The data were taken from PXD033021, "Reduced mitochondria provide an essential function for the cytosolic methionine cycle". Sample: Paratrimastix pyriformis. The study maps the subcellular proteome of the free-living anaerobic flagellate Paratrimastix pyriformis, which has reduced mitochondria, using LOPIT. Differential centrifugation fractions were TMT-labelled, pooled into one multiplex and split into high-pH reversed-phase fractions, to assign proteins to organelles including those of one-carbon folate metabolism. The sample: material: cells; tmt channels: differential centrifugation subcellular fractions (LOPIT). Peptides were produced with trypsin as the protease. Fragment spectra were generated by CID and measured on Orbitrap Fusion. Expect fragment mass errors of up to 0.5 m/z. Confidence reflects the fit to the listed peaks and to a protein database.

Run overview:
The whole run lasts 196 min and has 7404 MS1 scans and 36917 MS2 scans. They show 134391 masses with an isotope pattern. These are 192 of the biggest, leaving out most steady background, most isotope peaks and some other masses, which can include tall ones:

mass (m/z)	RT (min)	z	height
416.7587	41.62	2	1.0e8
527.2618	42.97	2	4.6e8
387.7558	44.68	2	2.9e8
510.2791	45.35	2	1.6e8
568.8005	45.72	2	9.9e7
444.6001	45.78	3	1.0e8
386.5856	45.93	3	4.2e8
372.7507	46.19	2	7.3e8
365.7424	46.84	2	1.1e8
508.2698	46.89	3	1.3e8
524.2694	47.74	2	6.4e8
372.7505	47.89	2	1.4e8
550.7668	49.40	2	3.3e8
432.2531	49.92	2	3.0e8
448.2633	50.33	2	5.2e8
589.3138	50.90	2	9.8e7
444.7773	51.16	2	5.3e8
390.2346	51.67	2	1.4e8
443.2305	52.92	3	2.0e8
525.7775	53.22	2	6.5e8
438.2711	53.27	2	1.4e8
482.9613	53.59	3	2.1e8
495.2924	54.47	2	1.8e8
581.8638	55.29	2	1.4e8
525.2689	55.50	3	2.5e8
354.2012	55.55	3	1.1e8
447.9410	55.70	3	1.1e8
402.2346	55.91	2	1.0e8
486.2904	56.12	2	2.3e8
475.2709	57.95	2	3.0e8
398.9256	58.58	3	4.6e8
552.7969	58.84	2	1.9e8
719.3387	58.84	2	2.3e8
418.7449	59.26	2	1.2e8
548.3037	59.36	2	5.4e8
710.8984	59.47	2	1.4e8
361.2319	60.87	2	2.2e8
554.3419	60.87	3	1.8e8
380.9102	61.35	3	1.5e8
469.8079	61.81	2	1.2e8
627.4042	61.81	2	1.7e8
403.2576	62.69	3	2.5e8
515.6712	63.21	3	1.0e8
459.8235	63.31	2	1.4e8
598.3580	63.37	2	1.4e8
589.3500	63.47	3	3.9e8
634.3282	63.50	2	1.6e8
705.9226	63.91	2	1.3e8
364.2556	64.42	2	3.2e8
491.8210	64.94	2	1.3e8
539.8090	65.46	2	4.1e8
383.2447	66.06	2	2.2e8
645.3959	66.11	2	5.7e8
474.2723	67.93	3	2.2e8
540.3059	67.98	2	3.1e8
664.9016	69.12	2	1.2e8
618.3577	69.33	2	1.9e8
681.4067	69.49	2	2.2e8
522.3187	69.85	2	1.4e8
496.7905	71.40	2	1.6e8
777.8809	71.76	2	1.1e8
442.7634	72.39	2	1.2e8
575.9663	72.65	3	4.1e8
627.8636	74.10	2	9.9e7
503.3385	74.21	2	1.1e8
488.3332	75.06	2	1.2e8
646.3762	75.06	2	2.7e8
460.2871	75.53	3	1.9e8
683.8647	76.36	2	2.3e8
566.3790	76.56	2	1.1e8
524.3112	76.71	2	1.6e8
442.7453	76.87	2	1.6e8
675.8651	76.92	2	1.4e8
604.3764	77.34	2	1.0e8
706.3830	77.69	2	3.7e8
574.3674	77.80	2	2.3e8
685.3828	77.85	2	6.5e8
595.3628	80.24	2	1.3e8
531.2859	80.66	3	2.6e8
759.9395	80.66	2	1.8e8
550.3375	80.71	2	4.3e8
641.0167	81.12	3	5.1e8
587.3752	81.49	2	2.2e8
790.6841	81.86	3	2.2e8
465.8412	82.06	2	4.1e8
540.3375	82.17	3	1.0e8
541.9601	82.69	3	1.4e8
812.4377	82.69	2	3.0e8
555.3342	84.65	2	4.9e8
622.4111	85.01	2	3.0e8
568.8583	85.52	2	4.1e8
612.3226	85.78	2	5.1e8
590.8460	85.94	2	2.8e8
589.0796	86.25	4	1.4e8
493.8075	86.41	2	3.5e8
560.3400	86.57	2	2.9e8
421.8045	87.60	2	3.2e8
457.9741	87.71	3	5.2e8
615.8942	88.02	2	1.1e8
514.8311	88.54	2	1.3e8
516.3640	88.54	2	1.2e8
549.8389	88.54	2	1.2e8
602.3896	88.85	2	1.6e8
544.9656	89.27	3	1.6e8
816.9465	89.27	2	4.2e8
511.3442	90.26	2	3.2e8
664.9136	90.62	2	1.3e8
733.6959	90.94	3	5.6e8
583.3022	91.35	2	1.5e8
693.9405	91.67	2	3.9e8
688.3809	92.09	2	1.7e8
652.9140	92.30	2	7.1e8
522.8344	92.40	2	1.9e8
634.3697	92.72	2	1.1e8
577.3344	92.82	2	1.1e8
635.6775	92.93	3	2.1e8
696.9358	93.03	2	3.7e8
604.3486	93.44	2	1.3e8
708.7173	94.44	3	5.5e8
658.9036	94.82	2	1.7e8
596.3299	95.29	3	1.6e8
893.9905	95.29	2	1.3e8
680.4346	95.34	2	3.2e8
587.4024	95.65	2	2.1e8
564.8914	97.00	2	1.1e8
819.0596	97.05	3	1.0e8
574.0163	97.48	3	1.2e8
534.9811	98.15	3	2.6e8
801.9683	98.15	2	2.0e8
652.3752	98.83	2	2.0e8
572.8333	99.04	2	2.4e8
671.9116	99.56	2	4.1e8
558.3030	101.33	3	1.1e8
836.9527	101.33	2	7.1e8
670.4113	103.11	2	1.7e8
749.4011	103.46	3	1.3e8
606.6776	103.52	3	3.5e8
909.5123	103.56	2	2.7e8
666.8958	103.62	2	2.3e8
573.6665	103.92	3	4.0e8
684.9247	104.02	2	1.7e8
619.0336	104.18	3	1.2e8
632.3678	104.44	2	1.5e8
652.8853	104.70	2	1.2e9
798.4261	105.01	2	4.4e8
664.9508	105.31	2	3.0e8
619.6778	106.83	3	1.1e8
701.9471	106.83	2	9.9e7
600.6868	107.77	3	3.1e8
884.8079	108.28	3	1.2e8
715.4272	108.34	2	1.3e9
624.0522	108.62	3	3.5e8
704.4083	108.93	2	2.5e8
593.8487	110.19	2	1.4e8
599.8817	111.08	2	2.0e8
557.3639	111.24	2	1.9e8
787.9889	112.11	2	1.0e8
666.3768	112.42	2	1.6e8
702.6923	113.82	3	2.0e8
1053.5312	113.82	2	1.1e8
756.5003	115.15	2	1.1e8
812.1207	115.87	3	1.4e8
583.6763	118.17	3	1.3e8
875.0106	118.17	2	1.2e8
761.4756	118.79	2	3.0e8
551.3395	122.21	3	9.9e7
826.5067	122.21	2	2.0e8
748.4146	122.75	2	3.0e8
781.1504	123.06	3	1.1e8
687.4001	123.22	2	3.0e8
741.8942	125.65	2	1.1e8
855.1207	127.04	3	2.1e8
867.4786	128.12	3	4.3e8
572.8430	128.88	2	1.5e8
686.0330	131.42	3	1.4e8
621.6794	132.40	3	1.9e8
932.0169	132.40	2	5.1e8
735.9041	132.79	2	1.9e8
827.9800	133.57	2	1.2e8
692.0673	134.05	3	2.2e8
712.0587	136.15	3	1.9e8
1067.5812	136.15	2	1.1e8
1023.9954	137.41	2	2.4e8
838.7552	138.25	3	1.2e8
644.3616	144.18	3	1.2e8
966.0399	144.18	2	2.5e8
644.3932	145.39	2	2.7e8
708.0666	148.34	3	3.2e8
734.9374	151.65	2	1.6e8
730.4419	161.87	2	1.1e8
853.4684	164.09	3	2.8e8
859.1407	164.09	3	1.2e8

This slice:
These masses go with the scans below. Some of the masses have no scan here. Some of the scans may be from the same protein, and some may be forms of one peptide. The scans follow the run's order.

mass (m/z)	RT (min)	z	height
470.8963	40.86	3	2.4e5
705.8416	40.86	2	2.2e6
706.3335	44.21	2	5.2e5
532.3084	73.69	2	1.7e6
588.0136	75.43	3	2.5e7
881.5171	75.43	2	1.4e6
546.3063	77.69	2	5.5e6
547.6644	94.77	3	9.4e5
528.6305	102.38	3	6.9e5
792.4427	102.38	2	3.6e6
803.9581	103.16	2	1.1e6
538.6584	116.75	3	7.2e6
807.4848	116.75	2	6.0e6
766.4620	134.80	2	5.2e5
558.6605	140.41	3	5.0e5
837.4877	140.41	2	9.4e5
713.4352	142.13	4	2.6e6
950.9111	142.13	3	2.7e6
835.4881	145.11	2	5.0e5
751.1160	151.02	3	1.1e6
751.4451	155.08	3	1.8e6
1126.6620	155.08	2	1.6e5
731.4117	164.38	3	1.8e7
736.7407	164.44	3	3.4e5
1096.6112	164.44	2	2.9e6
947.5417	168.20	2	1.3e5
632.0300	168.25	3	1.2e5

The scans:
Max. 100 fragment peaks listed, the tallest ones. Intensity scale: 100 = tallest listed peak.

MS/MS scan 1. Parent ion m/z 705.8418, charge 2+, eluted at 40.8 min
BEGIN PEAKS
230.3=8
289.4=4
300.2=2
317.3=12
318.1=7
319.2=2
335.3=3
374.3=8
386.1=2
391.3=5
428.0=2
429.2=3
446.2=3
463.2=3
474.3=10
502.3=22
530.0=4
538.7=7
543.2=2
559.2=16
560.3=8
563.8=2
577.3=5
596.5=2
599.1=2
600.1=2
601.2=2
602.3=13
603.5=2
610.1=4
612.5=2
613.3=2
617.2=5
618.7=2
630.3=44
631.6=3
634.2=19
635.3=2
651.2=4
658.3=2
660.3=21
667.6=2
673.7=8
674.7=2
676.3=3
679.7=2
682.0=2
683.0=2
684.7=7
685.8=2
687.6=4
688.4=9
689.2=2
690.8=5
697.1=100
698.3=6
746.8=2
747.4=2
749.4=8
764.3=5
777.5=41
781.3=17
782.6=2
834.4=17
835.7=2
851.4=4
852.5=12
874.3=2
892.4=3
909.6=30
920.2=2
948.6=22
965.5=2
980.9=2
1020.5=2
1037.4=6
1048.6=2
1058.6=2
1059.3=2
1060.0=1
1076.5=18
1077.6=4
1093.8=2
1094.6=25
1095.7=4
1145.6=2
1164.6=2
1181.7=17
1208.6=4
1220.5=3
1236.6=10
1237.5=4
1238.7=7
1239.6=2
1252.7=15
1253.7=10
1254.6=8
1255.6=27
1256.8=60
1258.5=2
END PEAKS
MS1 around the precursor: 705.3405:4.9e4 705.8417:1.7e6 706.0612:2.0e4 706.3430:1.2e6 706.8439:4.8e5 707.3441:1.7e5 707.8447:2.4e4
Best match: [TMT6plex]-SGQGAFGNQC[Carbamidomethyl]R
P(correct): 99%
Protein: 60S ribosomal protein L4-B (PAPYR_3199, A0ABQ8UQ40)
Peaks accounted for: a(1) at 289.4 | b(1) at 317.3 | y(2) at 335.3 | b(2) at 374.3 | y(6)(2+) at 391.3 | y(3)-NH3 at 446.2 | y(3) at 463.2 | a(3) at 474.3 | b(3) at 502.3 | b(4) or y(4)-H2O at 559.2 | y(4) at 577.3 | a(5) at 602.3 | b(5)-H2O at 612.5 | b(5)-NH3 at 613.3 | y(5)-NH3 at 617.2 | b(5) at 630.3 | y(5) at 634.2 | y(5) iso1 at 635.3 | parent-H2O(2+) at 697.1 | a(6) at 749.4 | y(6)-NH3 at 764.3 | b(6) at 777.5 | y(6) at 781.3 | b(7) at 834.4 | y(7) at 852.5 | y(8)-NH3 at 892.4 | y(8) at 909.6 | b(8) at 948.6 | y(9) at 1037.4 | a(9) at 1048.6 | b(9) at 1076.5 | y(10) at 1094.6 | y(10) iso1 at 1095.7 | a(10) at 1208.6 | b(10) at 1236.6 | b(10) iso1 at 1237.5

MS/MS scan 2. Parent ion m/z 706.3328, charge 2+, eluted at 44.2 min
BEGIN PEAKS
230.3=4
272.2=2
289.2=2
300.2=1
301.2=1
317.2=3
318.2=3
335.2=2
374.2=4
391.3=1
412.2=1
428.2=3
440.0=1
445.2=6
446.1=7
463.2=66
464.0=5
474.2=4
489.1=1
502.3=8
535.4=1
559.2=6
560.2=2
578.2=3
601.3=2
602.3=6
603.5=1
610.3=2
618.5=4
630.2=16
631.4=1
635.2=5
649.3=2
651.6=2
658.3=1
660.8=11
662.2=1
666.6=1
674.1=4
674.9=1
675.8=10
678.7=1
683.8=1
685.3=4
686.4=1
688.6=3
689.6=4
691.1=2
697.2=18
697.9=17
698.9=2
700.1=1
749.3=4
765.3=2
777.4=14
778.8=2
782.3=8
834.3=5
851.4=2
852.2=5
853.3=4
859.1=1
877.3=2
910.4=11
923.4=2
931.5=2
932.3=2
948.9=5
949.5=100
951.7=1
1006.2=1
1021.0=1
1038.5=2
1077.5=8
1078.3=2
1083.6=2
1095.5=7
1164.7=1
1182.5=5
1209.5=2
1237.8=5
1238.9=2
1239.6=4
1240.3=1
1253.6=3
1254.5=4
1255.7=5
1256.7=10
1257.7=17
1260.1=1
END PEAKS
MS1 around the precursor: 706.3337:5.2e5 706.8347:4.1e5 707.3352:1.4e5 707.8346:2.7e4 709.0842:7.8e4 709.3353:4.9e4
Compared with scan 1, this peptide measures about 0.98 Da heavier. Shared peaks include that scan's b(1), b(2), b(3), b(5), b(6), b(7) and y(3).
Best match: [TMT6plex]-SGQGAFGN[Deamidated]QC[Carbamidomethyl]R
P(correct): 99%
Protein: 60S ribosomal protein L4-B (PAPYR_3199, A0ABQ8UQ40)
Peaks accounted for: b(1) at 317.2 | b(2) at 374.2 | y(3)-H2O at 445.2 | y(3)-NH3 at 446.1 | y(3) at 463.2 | y(3) iso1 at 464.0 | a(3) at 474.2 | b(3) at 502.3 | b(4) at 559.2 | y(4) at 578.2 | a(5) at 602.3 | b(5) at 630.2 | b(5) iso1 at 631.4 | y(5) at 635.2 | parent-H2O(2+) at 697.2 | b(6) at 777.4 | y(6) at 782.3 | b(7) at 834.3 | y(8) at 910.4 | b(8)-H2O at 931.5 | b(8) at 949.5 | b(9) at 1077.5 | y(10) at 1095.5

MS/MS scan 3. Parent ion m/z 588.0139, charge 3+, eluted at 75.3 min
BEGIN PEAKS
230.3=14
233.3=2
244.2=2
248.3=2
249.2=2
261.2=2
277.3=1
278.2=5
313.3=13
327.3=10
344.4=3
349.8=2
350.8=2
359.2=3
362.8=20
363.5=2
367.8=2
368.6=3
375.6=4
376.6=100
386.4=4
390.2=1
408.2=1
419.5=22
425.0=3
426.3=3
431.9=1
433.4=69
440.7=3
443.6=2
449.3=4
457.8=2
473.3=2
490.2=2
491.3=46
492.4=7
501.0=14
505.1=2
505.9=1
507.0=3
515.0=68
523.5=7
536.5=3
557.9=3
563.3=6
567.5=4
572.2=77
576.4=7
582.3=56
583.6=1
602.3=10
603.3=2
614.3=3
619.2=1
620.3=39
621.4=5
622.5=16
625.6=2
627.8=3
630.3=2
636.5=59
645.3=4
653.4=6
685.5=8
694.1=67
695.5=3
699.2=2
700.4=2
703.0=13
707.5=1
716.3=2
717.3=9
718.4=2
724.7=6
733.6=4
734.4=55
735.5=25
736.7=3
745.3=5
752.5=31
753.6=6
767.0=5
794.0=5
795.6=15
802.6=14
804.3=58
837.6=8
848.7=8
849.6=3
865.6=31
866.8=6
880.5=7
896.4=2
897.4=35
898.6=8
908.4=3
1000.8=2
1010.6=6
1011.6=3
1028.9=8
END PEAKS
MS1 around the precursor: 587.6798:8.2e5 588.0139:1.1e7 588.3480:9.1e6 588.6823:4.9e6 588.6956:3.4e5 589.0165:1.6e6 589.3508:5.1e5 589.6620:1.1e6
Best match: [TMT6plex]-RGPLVIYNEDK[TMT6plex]
P(correct): 99%
Protein: 60S ribosomal protein L4-B (PAPYR_3199, A0ABQ8UQ40)
Peaks accounted for: b(4)(2+) at 327.3 | b(5)(2+) at 376.6 | b(1) at 386.4 | b(2)-NH3 at 426.3 | b(6)(2+) at 433.4 | y(5)(2+) at 449.3 | y(2) at 491.3 | y(2) iso1 at 492.4 | b(7)(2+) at 515.0 | b(8)(2+) at 572.2 | parent-H2O(3+) at 582.3 | y(3)-H2O at 602.3 | y(3)-H2O iso1 at 603.3 | y(3) at 620.3 | y(3) iso1 at 621.4 | b(9)(2+) at 636.5 | b(4) at 653.4 | b(10)(2+) at 694.1 | y(4)-NH3 at 717.3 | y(4)-NH3 iso1 at 718.4 | y(4) at 734.4 | y(4) iso1 at 735.5 | b(5) at 752.5 | b(5) iso1 at 753.6 | b(6) at 865.6 | y(5) at 897.4 | y(5) iso1 at 898.6

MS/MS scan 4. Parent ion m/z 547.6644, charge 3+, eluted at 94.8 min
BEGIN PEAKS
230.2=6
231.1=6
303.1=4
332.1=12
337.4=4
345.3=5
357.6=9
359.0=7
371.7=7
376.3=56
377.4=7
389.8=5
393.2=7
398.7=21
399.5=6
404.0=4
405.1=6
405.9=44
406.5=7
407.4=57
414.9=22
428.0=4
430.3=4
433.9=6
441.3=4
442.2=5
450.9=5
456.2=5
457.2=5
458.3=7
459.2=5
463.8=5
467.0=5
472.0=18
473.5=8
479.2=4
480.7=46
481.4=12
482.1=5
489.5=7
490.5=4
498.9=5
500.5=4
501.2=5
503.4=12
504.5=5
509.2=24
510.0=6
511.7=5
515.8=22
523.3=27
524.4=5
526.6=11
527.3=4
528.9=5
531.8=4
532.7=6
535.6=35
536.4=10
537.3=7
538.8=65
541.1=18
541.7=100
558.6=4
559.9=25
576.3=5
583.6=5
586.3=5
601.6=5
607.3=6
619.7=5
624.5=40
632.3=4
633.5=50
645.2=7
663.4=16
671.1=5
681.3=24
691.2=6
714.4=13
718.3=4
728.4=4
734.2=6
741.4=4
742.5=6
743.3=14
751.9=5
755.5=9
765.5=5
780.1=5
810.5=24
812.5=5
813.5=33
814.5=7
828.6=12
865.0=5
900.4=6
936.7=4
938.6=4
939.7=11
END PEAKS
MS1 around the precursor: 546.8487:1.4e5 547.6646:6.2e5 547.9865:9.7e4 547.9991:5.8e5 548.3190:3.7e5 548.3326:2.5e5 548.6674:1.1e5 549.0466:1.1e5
Best match: K[TMT6plex]LDQVFGTFK[TMT6plex]
P(correct): 80%
Alternative assignments: [TMT6plex]-KLDQVFGTFK[TMT6plex] (10%)
The site of the modification is ambiguous.
Protein: 60S ribosomal protein L4-B (PAPYR_3199, A0ABQ8UQ40)
Peaks accounted for under the best match: b(4)(2+) at 357.6 | y(1) at 376.3 | y(1) iso1 at 377.4 | b(5)-NH3(2+) or b(5)-H2O(2+) at 398.7 | b(5)(2+) at 407.4 | y(5)(2+) at 414.9 | b(6)-H2O(2+) at 472.0 | b(6)(2+) at 480.7 | b(7)(2+) at 509.2 | y(2) at 523.3 | y(2) iso1 at 524.4 | parent-H2O(3+) at 541.7 | b(8)(2+) at 559.9 | y(3) at 624.5 | b(9)(2+) at 633.5 | y(4)-H2O at 663.4 | y(4) at 681.3 | b(4) at 714.4 | b(5) at 813.5 | b(5) iso1 at 814.5 | y(5) at 828.6

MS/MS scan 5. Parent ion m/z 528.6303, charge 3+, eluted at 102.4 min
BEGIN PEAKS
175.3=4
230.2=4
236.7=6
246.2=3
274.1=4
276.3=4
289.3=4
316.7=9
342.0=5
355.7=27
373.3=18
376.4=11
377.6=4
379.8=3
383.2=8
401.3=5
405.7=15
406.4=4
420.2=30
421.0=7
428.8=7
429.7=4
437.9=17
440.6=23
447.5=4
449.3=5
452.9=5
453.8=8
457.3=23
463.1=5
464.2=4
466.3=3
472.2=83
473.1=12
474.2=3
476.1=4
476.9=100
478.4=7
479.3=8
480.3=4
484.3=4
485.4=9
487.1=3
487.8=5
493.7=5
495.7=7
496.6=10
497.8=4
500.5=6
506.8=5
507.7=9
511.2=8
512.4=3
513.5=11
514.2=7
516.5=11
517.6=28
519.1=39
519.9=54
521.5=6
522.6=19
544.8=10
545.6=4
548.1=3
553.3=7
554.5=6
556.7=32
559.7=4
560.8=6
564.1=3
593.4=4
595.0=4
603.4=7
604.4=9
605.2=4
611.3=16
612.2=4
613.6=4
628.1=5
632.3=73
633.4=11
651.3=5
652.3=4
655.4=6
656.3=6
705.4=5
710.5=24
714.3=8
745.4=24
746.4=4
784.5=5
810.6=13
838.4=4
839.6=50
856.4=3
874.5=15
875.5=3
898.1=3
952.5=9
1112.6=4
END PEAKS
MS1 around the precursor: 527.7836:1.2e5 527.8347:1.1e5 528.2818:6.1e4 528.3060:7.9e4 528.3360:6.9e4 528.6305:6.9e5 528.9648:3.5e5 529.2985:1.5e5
Best match: [TMT6plex]-NIPGVELC[Carbamidomethyl]PVTR
P(correct): 99%
Protein: 60S ribosomal protein L4-B (PAPYR_3199, A0ABQ8UQ40)
Peaks accounted for: y(5)(2+) at 316.7 | b(5)(2+) at 355.7 | y(6)(2+) at 373.3 | b(6)(2+) at 420.2 | y(7)(2+) at 437.9 | b(2) at 457.3 | y(4) at 472.2 | y(4) iso1 at 473.1 | b(7)(2+) at 476.9 | parent-H2O(3+) at 522.6 | b(8)(2+) at 556.7 | b(4)-H2O at 593.4 | b(4) at 611.3 | b(4) iso1 at 612.2 | y(5) at 632.3 | y(5) iso1 at 633.4 | b(11)(2+) at 705.4 | b(5) at 710.5 | y(6) at 745.4 | y(6) iso1 at 746.4 | b(6) at 839.6 | y(7) at 874.5 | y(7) iso1 at 875.5 | b(7) at 952.5 | b(8) at 1112.6

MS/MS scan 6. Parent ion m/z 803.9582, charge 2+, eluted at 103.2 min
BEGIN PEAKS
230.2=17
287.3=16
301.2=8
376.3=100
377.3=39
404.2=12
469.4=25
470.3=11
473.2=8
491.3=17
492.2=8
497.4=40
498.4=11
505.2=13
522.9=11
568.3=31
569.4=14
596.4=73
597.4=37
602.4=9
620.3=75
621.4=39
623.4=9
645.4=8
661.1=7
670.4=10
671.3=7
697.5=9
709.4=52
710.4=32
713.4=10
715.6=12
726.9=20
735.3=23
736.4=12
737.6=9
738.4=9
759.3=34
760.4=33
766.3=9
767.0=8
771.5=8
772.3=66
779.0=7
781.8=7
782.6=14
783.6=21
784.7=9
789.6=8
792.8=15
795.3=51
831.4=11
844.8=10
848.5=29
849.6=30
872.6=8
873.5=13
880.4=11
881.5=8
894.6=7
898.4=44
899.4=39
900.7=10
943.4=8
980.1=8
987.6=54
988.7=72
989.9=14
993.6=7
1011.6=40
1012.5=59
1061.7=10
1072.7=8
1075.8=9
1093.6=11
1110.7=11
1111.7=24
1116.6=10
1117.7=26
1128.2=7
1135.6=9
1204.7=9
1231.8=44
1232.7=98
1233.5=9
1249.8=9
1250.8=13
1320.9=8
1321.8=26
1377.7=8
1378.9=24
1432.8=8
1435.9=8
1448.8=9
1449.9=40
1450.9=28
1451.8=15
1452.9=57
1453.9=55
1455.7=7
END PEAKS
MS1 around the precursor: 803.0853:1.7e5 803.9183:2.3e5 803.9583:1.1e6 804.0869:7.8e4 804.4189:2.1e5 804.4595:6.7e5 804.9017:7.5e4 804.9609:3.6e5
Best match: [TMT6plex]-GPLVIYN[Deamidated]EDK[TMT6plex]
P(correct): 99%
Protein: 60S ribosomal protein L4-B (PAPYR_3199, A0ABQ8UQ40)
Peaks accounted for: b(1) at 287.3 | y(1) at 376.3 | a(3) at 469.4 | y(2) at 491.3 | b(3) at 497.4 | b(3) iso1 at 498.4 | b(4) at 596.4 | b(4) iso1 at 597.4 | y(3)-H2O at 602.4 | y(3) at 620.3 | y(3) iso1 at 621.4 | y(9)(2+) at 661.1 | b(5) at 709.4 | y(4) at 735.3 | y(4) iso1 at 736.4 | parent-H2O(2+) at 795.3 | b(6) at 872.6 | y(5)-H2O at 880.4 | y(5) at 898.4 | b(7) at 987.6 | y(6)-H2O at 993.6 | y(6) at 1011.6 | y(7)-NH3 at 1093.6 | y(7) at 1110.7 | b(8) at 1116.6 | b(9) at 1231.8 | y(9) at 1320.9

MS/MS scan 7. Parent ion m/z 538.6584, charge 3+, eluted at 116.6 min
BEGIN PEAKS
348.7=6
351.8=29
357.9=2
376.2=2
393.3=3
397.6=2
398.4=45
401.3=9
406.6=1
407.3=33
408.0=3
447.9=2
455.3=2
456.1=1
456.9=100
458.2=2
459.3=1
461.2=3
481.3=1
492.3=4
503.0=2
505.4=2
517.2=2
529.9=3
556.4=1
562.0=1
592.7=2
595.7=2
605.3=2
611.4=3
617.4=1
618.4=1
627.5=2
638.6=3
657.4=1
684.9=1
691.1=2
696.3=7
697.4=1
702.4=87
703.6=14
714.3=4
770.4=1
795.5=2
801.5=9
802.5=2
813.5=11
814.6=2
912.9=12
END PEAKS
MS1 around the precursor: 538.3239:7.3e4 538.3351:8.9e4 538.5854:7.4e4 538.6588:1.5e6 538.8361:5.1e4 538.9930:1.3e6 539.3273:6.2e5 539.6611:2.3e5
Best match: [TMT6plex]-ALAAASVVPLVM[Oxidation]AR
P(correct): 99%
Protein: 60S ribosomal protein L4-B (PAPYR_3199, A0ABQ8UQ40)
Peaks accounted for: y(6)(2+) at 351.8 | y(3) at 393.3 | b(7)-H2O(2+) at 398.4 | y(7)(2+) at 401.3 | b(7)(2+) at 407.3 | b(8)(2+) at 456.9 | y(4) at 492.3 | y(10)(2+) at 529.9 | b(11)(2+) at 611.4 | b(6)-H2O at 696.3 | b(6)-H2O iso1 at 697.4 | y(6) at 702.4 | b(6) at 714.3 | b(7)-H2O at 795.5 | y(7) at 801.5 | y(7) iso1 at 802.5 | b(7) at 813.5 | b(7) iso1 at 814.6

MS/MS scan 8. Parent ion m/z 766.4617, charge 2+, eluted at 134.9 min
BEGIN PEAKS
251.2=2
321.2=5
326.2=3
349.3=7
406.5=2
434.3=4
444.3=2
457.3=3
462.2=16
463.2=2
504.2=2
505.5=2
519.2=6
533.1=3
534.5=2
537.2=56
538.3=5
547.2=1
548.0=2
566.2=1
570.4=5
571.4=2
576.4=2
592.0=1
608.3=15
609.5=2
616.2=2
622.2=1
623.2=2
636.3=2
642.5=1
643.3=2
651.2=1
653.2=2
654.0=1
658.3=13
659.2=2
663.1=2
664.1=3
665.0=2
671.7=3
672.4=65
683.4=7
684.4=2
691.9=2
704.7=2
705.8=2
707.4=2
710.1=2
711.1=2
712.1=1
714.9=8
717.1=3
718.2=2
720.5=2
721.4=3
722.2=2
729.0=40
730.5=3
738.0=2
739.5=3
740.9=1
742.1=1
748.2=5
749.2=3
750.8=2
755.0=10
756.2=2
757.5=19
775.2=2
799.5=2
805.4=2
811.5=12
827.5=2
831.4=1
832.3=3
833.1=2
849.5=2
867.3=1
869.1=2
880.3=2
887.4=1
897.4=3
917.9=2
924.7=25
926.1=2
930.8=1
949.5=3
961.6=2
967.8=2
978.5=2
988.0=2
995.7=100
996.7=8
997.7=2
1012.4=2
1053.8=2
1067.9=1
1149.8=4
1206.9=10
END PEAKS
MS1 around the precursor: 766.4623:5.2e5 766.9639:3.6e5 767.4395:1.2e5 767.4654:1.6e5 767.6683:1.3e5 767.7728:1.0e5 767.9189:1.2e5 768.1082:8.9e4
Best match: [TMT6plex]-LNLLQLAPGGHLG
P(correct): 99%
Protein: 60S ribosomal protein L4-B (PAPYR_3199, A0ABQ8UQ40)
Peaks accounted for: y(3) at 326.2 | b(2) at 457.3 | y(6)-H2O at 519.2 | y(6) at 537.2 | b(3) at 570.4 | b(3) iso1 at 571.4 | y(7) at 608.3 | b(11)(2+) at 672.4 | b(4) at 683.4 | b(4) iso1 at 684.4 | y(8) at 721.4 | b(12)(2+) at 729.0 | parent-H2O(2+) at 757.5 | b(5) at 811.5 | y(9)-NH3 at 832.3 | y(9)-NH3 iso1 at 833.1 | b(6) at 924.7 | b(7) at 995.7 | b(7) iso1 at 996.7 | b(9) at 1149.8 | b(10) at 1206.9

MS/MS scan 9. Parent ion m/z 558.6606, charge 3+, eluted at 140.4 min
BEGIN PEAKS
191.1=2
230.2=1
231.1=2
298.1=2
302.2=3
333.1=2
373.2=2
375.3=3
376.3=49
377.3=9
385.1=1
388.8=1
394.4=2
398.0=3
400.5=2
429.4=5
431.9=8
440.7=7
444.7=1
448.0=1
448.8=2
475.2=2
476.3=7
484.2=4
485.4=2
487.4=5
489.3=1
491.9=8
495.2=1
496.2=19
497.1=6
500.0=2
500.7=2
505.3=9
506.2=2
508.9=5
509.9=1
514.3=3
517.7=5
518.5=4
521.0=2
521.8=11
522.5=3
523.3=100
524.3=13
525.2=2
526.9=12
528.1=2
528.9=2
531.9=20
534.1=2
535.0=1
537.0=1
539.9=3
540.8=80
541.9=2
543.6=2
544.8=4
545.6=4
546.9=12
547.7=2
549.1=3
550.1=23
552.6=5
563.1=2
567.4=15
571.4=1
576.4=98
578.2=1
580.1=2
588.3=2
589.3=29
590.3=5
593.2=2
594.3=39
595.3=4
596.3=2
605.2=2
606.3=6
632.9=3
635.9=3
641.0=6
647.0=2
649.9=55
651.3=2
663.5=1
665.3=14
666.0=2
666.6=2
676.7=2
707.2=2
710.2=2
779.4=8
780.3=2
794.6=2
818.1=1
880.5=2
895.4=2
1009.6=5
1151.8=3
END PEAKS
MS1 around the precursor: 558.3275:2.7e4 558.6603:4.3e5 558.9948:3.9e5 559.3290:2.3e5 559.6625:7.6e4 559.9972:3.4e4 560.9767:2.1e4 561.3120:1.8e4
Best match: [TMT6plex]-FVIW[Trp->Kynurenin]TEAAFK[TMT6plex]
P(correct): 90%
Protein: 60S ribosomal protein L4-B (PAPYR_3199, A0ABQ8UQ40)
Peaks accounted for: y(1) at 376.3 | y(5)(2+) at 398.0 | b(5)(2+) at 440.7 | b(2) at 476.3 | b(6)-H2O(2+) at 496.2 | b(6)(2+) or y(2)-H2O at 505.3 | y(2) at 523.3 | y(2) iso1 at 524.3 | b(7)-H2O(2+) at 531.9 | b(7)(2+) at 540.8 | b(8)-H2O(2+) at 567.4 | b(8)(2+) or y(3)-H2O at 576.4 | b(3) at 589.3 | b(3) iso1 at 590.3 | y(3) at 594.3 | y(3) iso1 at 595.3 | y(4) at 665.3 | b(4) at 779.4 | b(4) iso1 at 780.3 | y(5) at 794.6 | b(5) at 880.5 | y(6) at 895.4 | b(6) at 1009.6 | b(8) at 1151.8

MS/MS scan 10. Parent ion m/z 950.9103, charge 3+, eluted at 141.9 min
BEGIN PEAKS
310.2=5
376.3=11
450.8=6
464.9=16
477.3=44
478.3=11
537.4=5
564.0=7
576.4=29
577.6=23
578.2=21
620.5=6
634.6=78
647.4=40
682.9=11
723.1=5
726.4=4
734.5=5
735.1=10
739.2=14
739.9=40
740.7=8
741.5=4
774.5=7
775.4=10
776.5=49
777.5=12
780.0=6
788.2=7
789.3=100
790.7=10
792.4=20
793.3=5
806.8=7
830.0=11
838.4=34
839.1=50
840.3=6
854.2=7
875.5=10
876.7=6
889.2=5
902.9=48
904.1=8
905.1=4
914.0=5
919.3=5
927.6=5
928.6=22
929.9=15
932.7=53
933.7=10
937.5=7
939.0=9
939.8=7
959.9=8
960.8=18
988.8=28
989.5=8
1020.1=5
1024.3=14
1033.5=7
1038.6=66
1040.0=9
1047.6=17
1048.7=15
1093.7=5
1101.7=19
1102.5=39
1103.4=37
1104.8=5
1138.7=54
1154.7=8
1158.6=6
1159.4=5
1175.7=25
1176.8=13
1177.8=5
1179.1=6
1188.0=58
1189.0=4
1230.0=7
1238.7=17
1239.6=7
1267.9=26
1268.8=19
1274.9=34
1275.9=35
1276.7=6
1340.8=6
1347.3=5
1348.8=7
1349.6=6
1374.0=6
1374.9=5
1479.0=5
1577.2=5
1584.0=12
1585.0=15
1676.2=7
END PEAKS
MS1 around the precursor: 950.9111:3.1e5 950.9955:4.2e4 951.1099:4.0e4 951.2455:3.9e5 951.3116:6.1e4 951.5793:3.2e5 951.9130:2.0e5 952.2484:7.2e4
Best match: [TMT6plex]-IEK[TMT6plex]VPEIPLVVQDGVEAVTK[TMT6plex]
P(correct): 99%
Protein: 60S ribosomal protein L4-B (PAPYR_3199, A0ABQ8UQ40)
Peaks accounted for: y(1) at 376.3 | b(4)(2+) at 464.9 | y(2) at 477.3 | y(2) iso1 at 478.3 | y(3) at 576.4 | b(6)(2+) at 578.2 | b(7)(2+) at 634.6 | y(4) at 647.4 | b(8)(2+) at 682.9 | y(12)-H2O(2+) at 735.1 | b(9)(2+) at 739.9 | y(5) at 776.5 | y(5) iso1 at 777.5 | b(10)-H2O(2+) at 780.0 | b(10)(2+) at 789.3 | y(13)(2+) at 792.4 | b(11)(2+) at 838.4 | y(6) at 875.5 | b(12)(2+) at 902.9 | b(4) at 928.6 | y(7) at 932.7 | y(7) iso1 at 933.7 | b(14)(2+) at 988.8 | b(15)(2+) at 1038.6 | y(8) at 1047.6 | y(8) iso1 at 1048.7 | b(16)-H2O(2+) at 1093.7 | b(16)(2+) at 1102.5 | b(6) at 1154.7 | y(9) at 1175.7 | y(9) iso1 at 1176.8 | b(18)(2+) at 1188.0 | b(19)(2+) at 1238.7 | b(7) at 1267.9 | b(7) iso1 at 1268.8 | y(10) at 1274.9 | y(13) at 1584.0 | b(11) at 1676.2

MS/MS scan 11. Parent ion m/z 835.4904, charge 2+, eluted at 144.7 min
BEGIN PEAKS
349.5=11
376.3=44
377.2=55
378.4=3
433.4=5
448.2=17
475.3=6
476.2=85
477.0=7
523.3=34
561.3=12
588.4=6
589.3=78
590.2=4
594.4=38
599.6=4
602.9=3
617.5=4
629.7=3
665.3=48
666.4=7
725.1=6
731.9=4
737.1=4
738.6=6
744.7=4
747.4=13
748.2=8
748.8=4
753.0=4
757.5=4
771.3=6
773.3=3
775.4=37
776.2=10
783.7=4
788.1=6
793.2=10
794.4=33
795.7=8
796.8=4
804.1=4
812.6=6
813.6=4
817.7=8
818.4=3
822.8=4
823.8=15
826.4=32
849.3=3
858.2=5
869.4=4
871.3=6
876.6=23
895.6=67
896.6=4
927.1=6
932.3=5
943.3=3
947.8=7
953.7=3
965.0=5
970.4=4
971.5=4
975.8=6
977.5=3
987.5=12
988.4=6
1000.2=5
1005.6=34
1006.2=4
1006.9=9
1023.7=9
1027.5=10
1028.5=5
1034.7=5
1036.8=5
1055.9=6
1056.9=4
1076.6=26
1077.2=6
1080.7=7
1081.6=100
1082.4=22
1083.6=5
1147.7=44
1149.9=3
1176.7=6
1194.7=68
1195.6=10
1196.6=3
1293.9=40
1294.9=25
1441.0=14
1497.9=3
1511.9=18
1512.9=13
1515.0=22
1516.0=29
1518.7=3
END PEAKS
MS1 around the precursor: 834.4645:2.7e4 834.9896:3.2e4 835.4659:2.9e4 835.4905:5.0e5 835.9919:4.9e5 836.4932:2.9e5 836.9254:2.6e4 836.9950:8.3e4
Against scan 9, this peptide measures about 3.99 Da lighter. The peaks in common include scan 9's b(2), b(3), y(1), y(2), y(3), y(4), y(5) and y(6). Moved by the same mass: that scan's b(4) to 775.4, b(5) to 876.6, b(6) to 1005.6, b(8) to 1147.7.
Best match: [TMT6plex]-FVIWTEAAFK[TMT6plex]
P(correct): 99%
Protein: 60S ribosomal protein L4-B (PAPYR_3199, A0ABQ8UQ40)
Peaks accounted for: a(1) at 349.5 | y(1) at 376.3 | b(1) at 377.2 | b(1) iso1 at 378.4 | a(2) or y(6)(2+) at 448.2 | b(2) at 476.2 | y(2) at 523.3 | a(3) at 561.3 | b(3) at 589.3 | b(3) iso1 at 590.2 | y(3) at 594.4 | y(4) at 665.3 | y(4) iso1 at 666.4 | a(4) at 747.4 | b(4)-H2O at 757.5 | b(4) at 775.4 | y(5) at 794.4 | parent-H2O(2+) at 826.4 | b(5) at 876.6 | y(6) at 895.6 | y(6) iso1 at 896.6 | b(6)-H2O at 987.5 | b(6)-H2O iso1 at 988.4 | b(6) at 1005.6 | b(7) at 1076.6 | y(7) at 1081.6 | y(7) iso1 at 1082.4 | b(8) at 1147.7 | y(8)-H2O at 1176.7 | y(8) at 1194.7 | y(8) iso1 at 1195.6 | y(9) at 1293.9 | y(9) iso1 at 1294.9

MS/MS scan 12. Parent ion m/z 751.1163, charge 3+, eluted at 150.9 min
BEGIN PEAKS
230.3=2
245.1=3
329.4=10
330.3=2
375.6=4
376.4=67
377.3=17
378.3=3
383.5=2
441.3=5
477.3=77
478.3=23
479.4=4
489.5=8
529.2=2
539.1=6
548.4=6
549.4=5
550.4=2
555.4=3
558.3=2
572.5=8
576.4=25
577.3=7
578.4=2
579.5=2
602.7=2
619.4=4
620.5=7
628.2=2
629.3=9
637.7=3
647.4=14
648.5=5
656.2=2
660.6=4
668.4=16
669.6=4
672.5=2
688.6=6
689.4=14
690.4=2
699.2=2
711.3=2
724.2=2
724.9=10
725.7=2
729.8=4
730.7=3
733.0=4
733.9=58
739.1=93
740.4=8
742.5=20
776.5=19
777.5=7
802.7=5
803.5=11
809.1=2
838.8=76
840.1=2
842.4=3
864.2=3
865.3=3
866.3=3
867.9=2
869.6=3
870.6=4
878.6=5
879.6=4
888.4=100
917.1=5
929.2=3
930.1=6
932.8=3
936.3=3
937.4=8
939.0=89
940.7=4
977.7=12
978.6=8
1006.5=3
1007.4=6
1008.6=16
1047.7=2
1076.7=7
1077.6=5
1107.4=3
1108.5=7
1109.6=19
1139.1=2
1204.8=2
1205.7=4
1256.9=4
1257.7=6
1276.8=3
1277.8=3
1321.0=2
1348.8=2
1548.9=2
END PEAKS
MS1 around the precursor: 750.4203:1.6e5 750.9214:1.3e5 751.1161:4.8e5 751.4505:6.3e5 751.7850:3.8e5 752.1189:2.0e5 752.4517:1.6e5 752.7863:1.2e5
Against scan 10, the neutral mass is about 599.38 Da lighter. The peaks in common include scan 10's y(1), y(2), y(3), y(4), y(5) and y(8). Moved by the same mass, divided by the ion's charge: scan 10's b(4) to 329.4 (b(1) here), b(6) to 555.4 (b(3) here), b(7) to 668.4 (b(4) here), b(10)(2+) to 489.5 (b(7)(2+) here), b(11) to 1076.7 (b(8) here).
Best match: [TMT6plex]-VPEIPLVVQDGVEAVTK[TMT6plex]
P(correct): 99%
Protein: 60S ribosomal protein L4-B (PAPYR_3199, A0ABQ8UQ40)
Peaks accounted for: b(1) at 329.4 | y(1) at 376.4 | y(1) iso1 at 377.3 | y(2) at 477.3 | y(2) iso1 at 478.3 | b(7)(2+) at 489.5 | b(3) at 555.4 | y(3) at 576.4 | y(3) iso1 at 577.3 | y(4) at 647.4 | y(4) iso1 at 648.5 | b(4) at 668.4 | b(4) iso1 at 669.6 | b(11)(2+) at 689.4 | y(5) at 776.5 | y(5) iso1 at 777.5 | b(13)(2+) at 803.5 | b(14)(2+) at 838.8 | b(6) at 878.6 | b(6) iso1 at 879.6 | b(15)(2+) at 888.4 | b(16)(2+) at 939.0 | b(7) at 977.7 | b(7) iso1 at 978.6 | y(8) at 1047.7 | b(8) at 1076.7 | b(8) iso1 at 1077.6 | b(9) at 1204.8 | y(10)-NH3 at 1257.7

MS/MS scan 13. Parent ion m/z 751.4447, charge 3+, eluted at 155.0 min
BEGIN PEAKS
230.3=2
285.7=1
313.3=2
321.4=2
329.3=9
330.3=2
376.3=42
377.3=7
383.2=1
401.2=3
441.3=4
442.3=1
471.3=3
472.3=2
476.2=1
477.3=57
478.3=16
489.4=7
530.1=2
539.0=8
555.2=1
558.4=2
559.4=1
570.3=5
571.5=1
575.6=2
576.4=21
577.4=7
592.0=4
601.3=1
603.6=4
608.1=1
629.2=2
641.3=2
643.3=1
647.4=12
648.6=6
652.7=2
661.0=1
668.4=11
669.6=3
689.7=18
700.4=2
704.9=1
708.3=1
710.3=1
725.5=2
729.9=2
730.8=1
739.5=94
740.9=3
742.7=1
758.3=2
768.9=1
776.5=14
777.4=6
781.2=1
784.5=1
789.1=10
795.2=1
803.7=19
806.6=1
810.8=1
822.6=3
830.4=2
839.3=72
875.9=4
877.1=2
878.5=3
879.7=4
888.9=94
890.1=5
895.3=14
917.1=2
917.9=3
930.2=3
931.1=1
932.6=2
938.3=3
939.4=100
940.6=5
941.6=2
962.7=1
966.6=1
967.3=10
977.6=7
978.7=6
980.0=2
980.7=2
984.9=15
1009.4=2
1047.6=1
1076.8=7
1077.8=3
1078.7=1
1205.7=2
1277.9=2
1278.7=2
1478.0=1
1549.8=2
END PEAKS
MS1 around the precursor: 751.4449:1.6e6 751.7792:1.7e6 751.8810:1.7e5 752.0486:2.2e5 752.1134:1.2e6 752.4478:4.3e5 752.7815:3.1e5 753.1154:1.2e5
Against scan 12, this peptide measures about 0.99 Da heavier. Shared peaks include that scan's b(15)(2+), b(16)(2+), y(1), y(2), y(3), y(4), y(5) and y(8).
Best match: [TMT6plex]-VPEIPLVVQ[Deamidated]DGVEAVTK[TMT6plex]
P(correct): 98%
Protein: 60S ribosomal protein L4-B (PAPYR_3199, A0ABQ8UQ40)
Peaks accounted for: b(1) at 329.3 | y(1) at 376.3 | y(1) iso1 at 377.3 | y(2) at 477.3 | y(2) iso1 at 478.3 | b(8)(2+) at 539.0 | y(3) at 576.4 | y(3) iso1 at 577.4 | b(9)(2+) at 603.6 | y(4) at 647.4 | y(4) iso1 at 648.6 | b(4) at 668.4 | b(4) iso1 at 669.6 | b(11)(2+) at 689.7 | y(5) at 776.5 | y(5) iso1 at 777.4 | b(13)(2+) at 803.7 | b(14)(2+) at 839.3 | b(6) at 878.5 | b(15)-H2O(2+) at 879.7 | b(15)(2+) at 888.9 | b(16)-H2O(2+) at 930.2 | y(7) at 932.6 | b(16)(2+) at 939.4 | b(7) at 977.6 | b(7) iso1 at 978.7 | y(8) at 1047.6 | b(8) at 1076.8 | b(8) iso1 at 1077.8 | b(9) at 1205.7

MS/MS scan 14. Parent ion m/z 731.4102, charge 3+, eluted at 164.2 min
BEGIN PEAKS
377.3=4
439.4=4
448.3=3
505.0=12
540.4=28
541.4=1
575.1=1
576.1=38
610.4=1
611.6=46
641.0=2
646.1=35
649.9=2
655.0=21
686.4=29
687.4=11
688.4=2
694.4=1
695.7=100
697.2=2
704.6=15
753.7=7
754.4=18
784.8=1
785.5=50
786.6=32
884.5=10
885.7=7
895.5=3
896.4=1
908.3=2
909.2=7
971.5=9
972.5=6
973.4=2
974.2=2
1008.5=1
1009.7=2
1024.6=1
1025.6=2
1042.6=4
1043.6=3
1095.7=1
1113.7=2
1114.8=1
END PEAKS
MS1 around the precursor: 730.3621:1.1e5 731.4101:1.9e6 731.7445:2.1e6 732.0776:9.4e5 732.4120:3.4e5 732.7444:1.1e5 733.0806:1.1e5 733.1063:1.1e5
Best match: [TMT6plex]-YALC[Carbamidomethyl]SALAAASVVPLVMAR
P(correct): 99%
Protein: 60S ribosomal protein L4-B (PAPYR_3199, A0ABQ8UQ40)
Peaks accounted for: y(3) at 377.3 | b(6)(2+) at 448.3 | b(7)(2+) at 505.0 | b(8)(2+) at 540.4 | b(9)(2+) at 576.1 | b(10)(2+) at 611.6 | b(11)-H2O(2+) at 646.1 | b(11)(2+) at 655.0 | y(6) at 686.4 | y(6) iso1 at 687.4 | b(12)-H2O(2+) at 695.7 | b(12)(2+) at 704.6 | y(7) at 785.5 | y(7) iso1 at 786.6 | y(8) at 884.5 | y(8) iso1 at 885.7 | b(6) at 895.5 | b(6) iso1 at 896.4 | y(9) at 971.5 | y(9) iso1 at 972.5 | b(18)(2+) at 1009.7 | y(10) at 1042.6 | y(10) iso1 at 1043.6

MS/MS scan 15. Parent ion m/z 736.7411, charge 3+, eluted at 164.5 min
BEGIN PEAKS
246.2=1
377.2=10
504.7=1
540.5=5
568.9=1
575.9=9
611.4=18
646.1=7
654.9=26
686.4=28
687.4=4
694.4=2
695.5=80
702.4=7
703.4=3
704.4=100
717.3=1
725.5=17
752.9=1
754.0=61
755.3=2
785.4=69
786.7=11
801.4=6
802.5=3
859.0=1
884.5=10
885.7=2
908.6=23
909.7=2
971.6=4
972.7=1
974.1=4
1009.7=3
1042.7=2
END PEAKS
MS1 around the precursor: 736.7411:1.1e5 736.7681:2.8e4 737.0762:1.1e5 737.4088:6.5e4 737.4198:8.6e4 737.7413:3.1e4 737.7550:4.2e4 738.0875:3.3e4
Against scan 14, this peptide measures about 15.99 Da heavier. The peaks in common include that scan's b(8)(2+), b(9)(2+), b(10)(2+), b(11)(2+) and b(12)(2+). Shifted by that mass: that scan's y(6) to 702.4, y(7) to 801.4.
Best match: [TMT6plex]-YALC[Carbamidomethyl]SALAAASVVPLVM[Oxidation]AR
P(correct): 60%
Alternative assignments: something unlisted (40%)
Protein: 60S ribosomal protein L4-B (PAPYR_3199, A0ABQ8UQ40), if the peptide is right
Peaks accounted for: b(8)(2+) at 540.5 | b(9)(2+) at 575.9 | b(10)(2+) at 611.4 | b(11)-H2O(2+) at 646.1 | b(11)(2+) at 654.9 | b(12)-H2O(2+) at 695.5 | y(6) at 702.4 | y(6) iso1 at 703.4 | b(12)(2+) at 704.4 | b(13)(2+) at 754.0 | y(7) at 801.4 | y(18)(2+) or b(16)(2+) at 908.6

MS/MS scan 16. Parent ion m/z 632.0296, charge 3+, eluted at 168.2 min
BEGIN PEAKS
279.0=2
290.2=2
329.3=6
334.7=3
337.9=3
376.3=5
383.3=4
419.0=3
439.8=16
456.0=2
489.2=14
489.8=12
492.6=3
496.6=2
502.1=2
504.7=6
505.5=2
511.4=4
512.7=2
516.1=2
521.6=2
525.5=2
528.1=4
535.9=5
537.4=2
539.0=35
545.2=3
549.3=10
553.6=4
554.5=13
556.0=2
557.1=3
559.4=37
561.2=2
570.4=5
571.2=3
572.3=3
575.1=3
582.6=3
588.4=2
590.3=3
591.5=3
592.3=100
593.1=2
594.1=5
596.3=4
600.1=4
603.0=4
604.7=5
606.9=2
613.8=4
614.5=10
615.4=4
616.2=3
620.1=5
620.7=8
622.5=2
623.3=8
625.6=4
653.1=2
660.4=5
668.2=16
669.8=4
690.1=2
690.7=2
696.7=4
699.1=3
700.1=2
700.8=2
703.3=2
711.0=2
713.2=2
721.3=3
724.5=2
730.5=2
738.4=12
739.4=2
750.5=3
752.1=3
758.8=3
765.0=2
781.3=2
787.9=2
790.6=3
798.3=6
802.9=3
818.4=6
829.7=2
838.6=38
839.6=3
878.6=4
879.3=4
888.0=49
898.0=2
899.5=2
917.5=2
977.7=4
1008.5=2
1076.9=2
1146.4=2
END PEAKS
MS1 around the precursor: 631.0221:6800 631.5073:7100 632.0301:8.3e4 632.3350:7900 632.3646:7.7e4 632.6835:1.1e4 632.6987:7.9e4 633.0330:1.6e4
Against scan 12, this peptide measures about 357.26 Da lighter. The peaks in common include that scan's b(1), b(4), b(6), b(7), b(7)(2+), b(14)(2+) and b(15)(2+). Shifted by that mass: scan 12's y(4) to 290.2 (y(3) here).
Best match: [TMT6plex]-VPEIPLVVQDGVEAVT
P(correct): 90%
Protein: 60S ribosomal protein L4-B (PAPYR_3199, A0ABQ8UQ40)
Peaks accounted for: y(3) at 290.2 | b(1) at 329.3 | b(6)(2+) at 439.8 | b(7)(2+) at 489.2 | b(8)(2+) at 539.0 | b(4) at 668.2 | b(12)(2+) at 738.4 | y(8) at 818.4 | b(14)(2+) at 838.6 | b(6) at 878.6 | b(15)(2+) at 888.0 | y(9) at 917.5 | b(7) at 977.7

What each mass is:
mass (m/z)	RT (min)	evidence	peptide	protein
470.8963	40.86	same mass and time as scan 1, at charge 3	[TMT6plex]-SGQGAFGNQC[Carbamidomethyl]R	60S ribosomal protein L4-B (A0ABQ8UQ40)
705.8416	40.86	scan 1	[TMT6plex]-SGQGAFGNQC[Carbamidomethyl]R	60S ribosomal protein L4-B (A0ABQ8UQ40)
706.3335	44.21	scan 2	[TMT6plex]-SGQGAFGN[Deamidated]QC[Carbamidomethyl]R	60S ribosomal protein L4-B (A0ABQ8UQ40)
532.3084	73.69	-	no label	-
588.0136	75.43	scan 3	[TMT6plex]-RGPLVIYNEDK[TMT6plex]	60S ribosomal protein L4-B (A0ABQ8UQ40)
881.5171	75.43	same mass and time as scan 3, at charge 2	[TMT6plex]-RGPLVIYNEDK[TMT6plex]	60S ribosomal protein L4-B (A0ABQ8UQ40)
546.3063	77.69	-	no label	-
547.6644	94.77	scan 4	K[TMT6plex]LDQVFGTFK[TMT6plex] (site uncertain)	60S ribosomal protein L4-B (A0ABQ8UQ40)
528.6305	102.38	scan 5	[TMT6plex]-NIPGVELC[Carbamidomethyl]PVTR	60S ribosomal protein L4-B (A0ABQ8UQ40)
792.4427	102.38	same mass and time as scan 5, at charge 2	[TMT6plex]-NIPGVELC[Carbamidomethyl]PVTR	60S ribosomal protein L4-B (A0ABQ8UQ40)
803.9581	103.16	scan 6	[TMT6plex]-GPLVIYN[Deamidated]EDK[TMT6plex]	60S ribosomal protein L4-B (A0ABQ8UQ40)
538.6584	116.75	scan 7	[TMT6plex]-ALAAASVVPLVM[Oxidation]AR	60S ribosomal protein L4-B (A0ABQ8UQ40)
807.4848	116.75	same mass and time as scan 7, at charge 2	[TMT6plex]-ALAAASVVPLVM[Oxidation]AR	60S ribosomal protein L4-B (A0ABQ8UQ40)
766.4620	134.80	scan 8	[TMT6plex]-LNLLQLAPGGHLG	60S ribosomal protein L4-B (A0ABQ8UQ40)
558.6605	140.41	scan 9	[TMT6plex]-FVIW[Trp->Kynurenin]TEAAFK[TMT6plex]	60S ribosomal protein L4-B (A0ABQ8UQ40)
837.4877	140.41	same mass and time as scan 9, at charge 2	[TMT6plex]-FVIW[Trp->Kynurenin]TEAAFK[TMT6plex]	60S ribosomal protein L4-B (A0ABQ8UQ40)
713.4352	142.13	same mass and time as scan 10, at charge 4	[TMT6plex]-IEK[TMT6plex]VPEIPLVVQDGVEAVTK[TMT6plex]	60S ribosomal protein L4-B (A0ABQ8UQ40)
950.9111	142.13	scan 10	[TMT6plex]-IEK[TMT6plex]VPEIPLVVQDGVEAVTK[TMT6plex]	60S ribosomal protein L4-B (A0ABQ8UQ40)
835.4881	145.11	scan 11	[TMT6plex]-FVIWTEAAFK[TMT6plex]	60S ribosomal protein L4-B (A0ABQ8UQ40)
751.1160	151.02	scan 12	[TMT6plex]-VPEIPLVVQDGVEAVTK[TMT6plex]	60S ribosomal protein L4-B (A0ABQ8UQ40)
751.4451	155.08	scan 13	[TMT6plex]-VPEIPLVVQ[Deamidated]DGVEAVTK[TMT6plex]	60S ribosomal protein L4-B (A0ABQ8UQ40)
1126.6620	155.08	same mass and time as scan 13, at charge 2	[TMT6plex]-VPEIPLVVQ[Deamidated]DGVEAVTK[TMT6plex]	60S ribosomal protein L4-B (A0ABQ8UQ40)
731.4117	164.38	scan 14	[TMT6plex]-YALC[Carbamidomethyl]SALAAASVVPLVMAR	60S ribosomal protein L4-B (A0ABQ8UQ40)
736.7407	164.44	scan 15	[TMT6plex]-YALC[Carbamidomethyl]SALAAASVVPLVM[Oxidation]AR (uncertain)	60S ribosomal protein L4-B (A0ABQ8UQ40), if the peptide is right
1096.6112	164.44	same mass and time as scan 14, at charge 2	[TMT6plex]-YALC[Carbamidomethyl]SALAAASVVPLVMAR	60S ribosomal protein L4-B (A0ABQ8UQ40)
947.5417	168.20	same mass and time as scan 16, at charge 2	[TMT6plex]-VPEIPLVVQDGVEAVT	60S ribosomal protein L4-B (A0ABQ8UQ40)
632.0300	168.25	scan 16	[TMT6plex]-VPEIPLVVQDGVEAVT	60S ribosomal protein L4-B (A0ABQ8UQ40)

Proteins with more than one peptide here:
- Scans 1, 2, 3, 4, 5, 6, 7, 8, 9, 10, 11, 12, 13, 14 and 16: 12 peptides of 60S ribosomal protein L4-B (PAPYR_3199, A0ABQ8UQ40). These scans cover residues 673-683, 708-726, 730-749, 791-801, 809-833 and 835-854 of its 936 residues. Scan 15 may belong here too.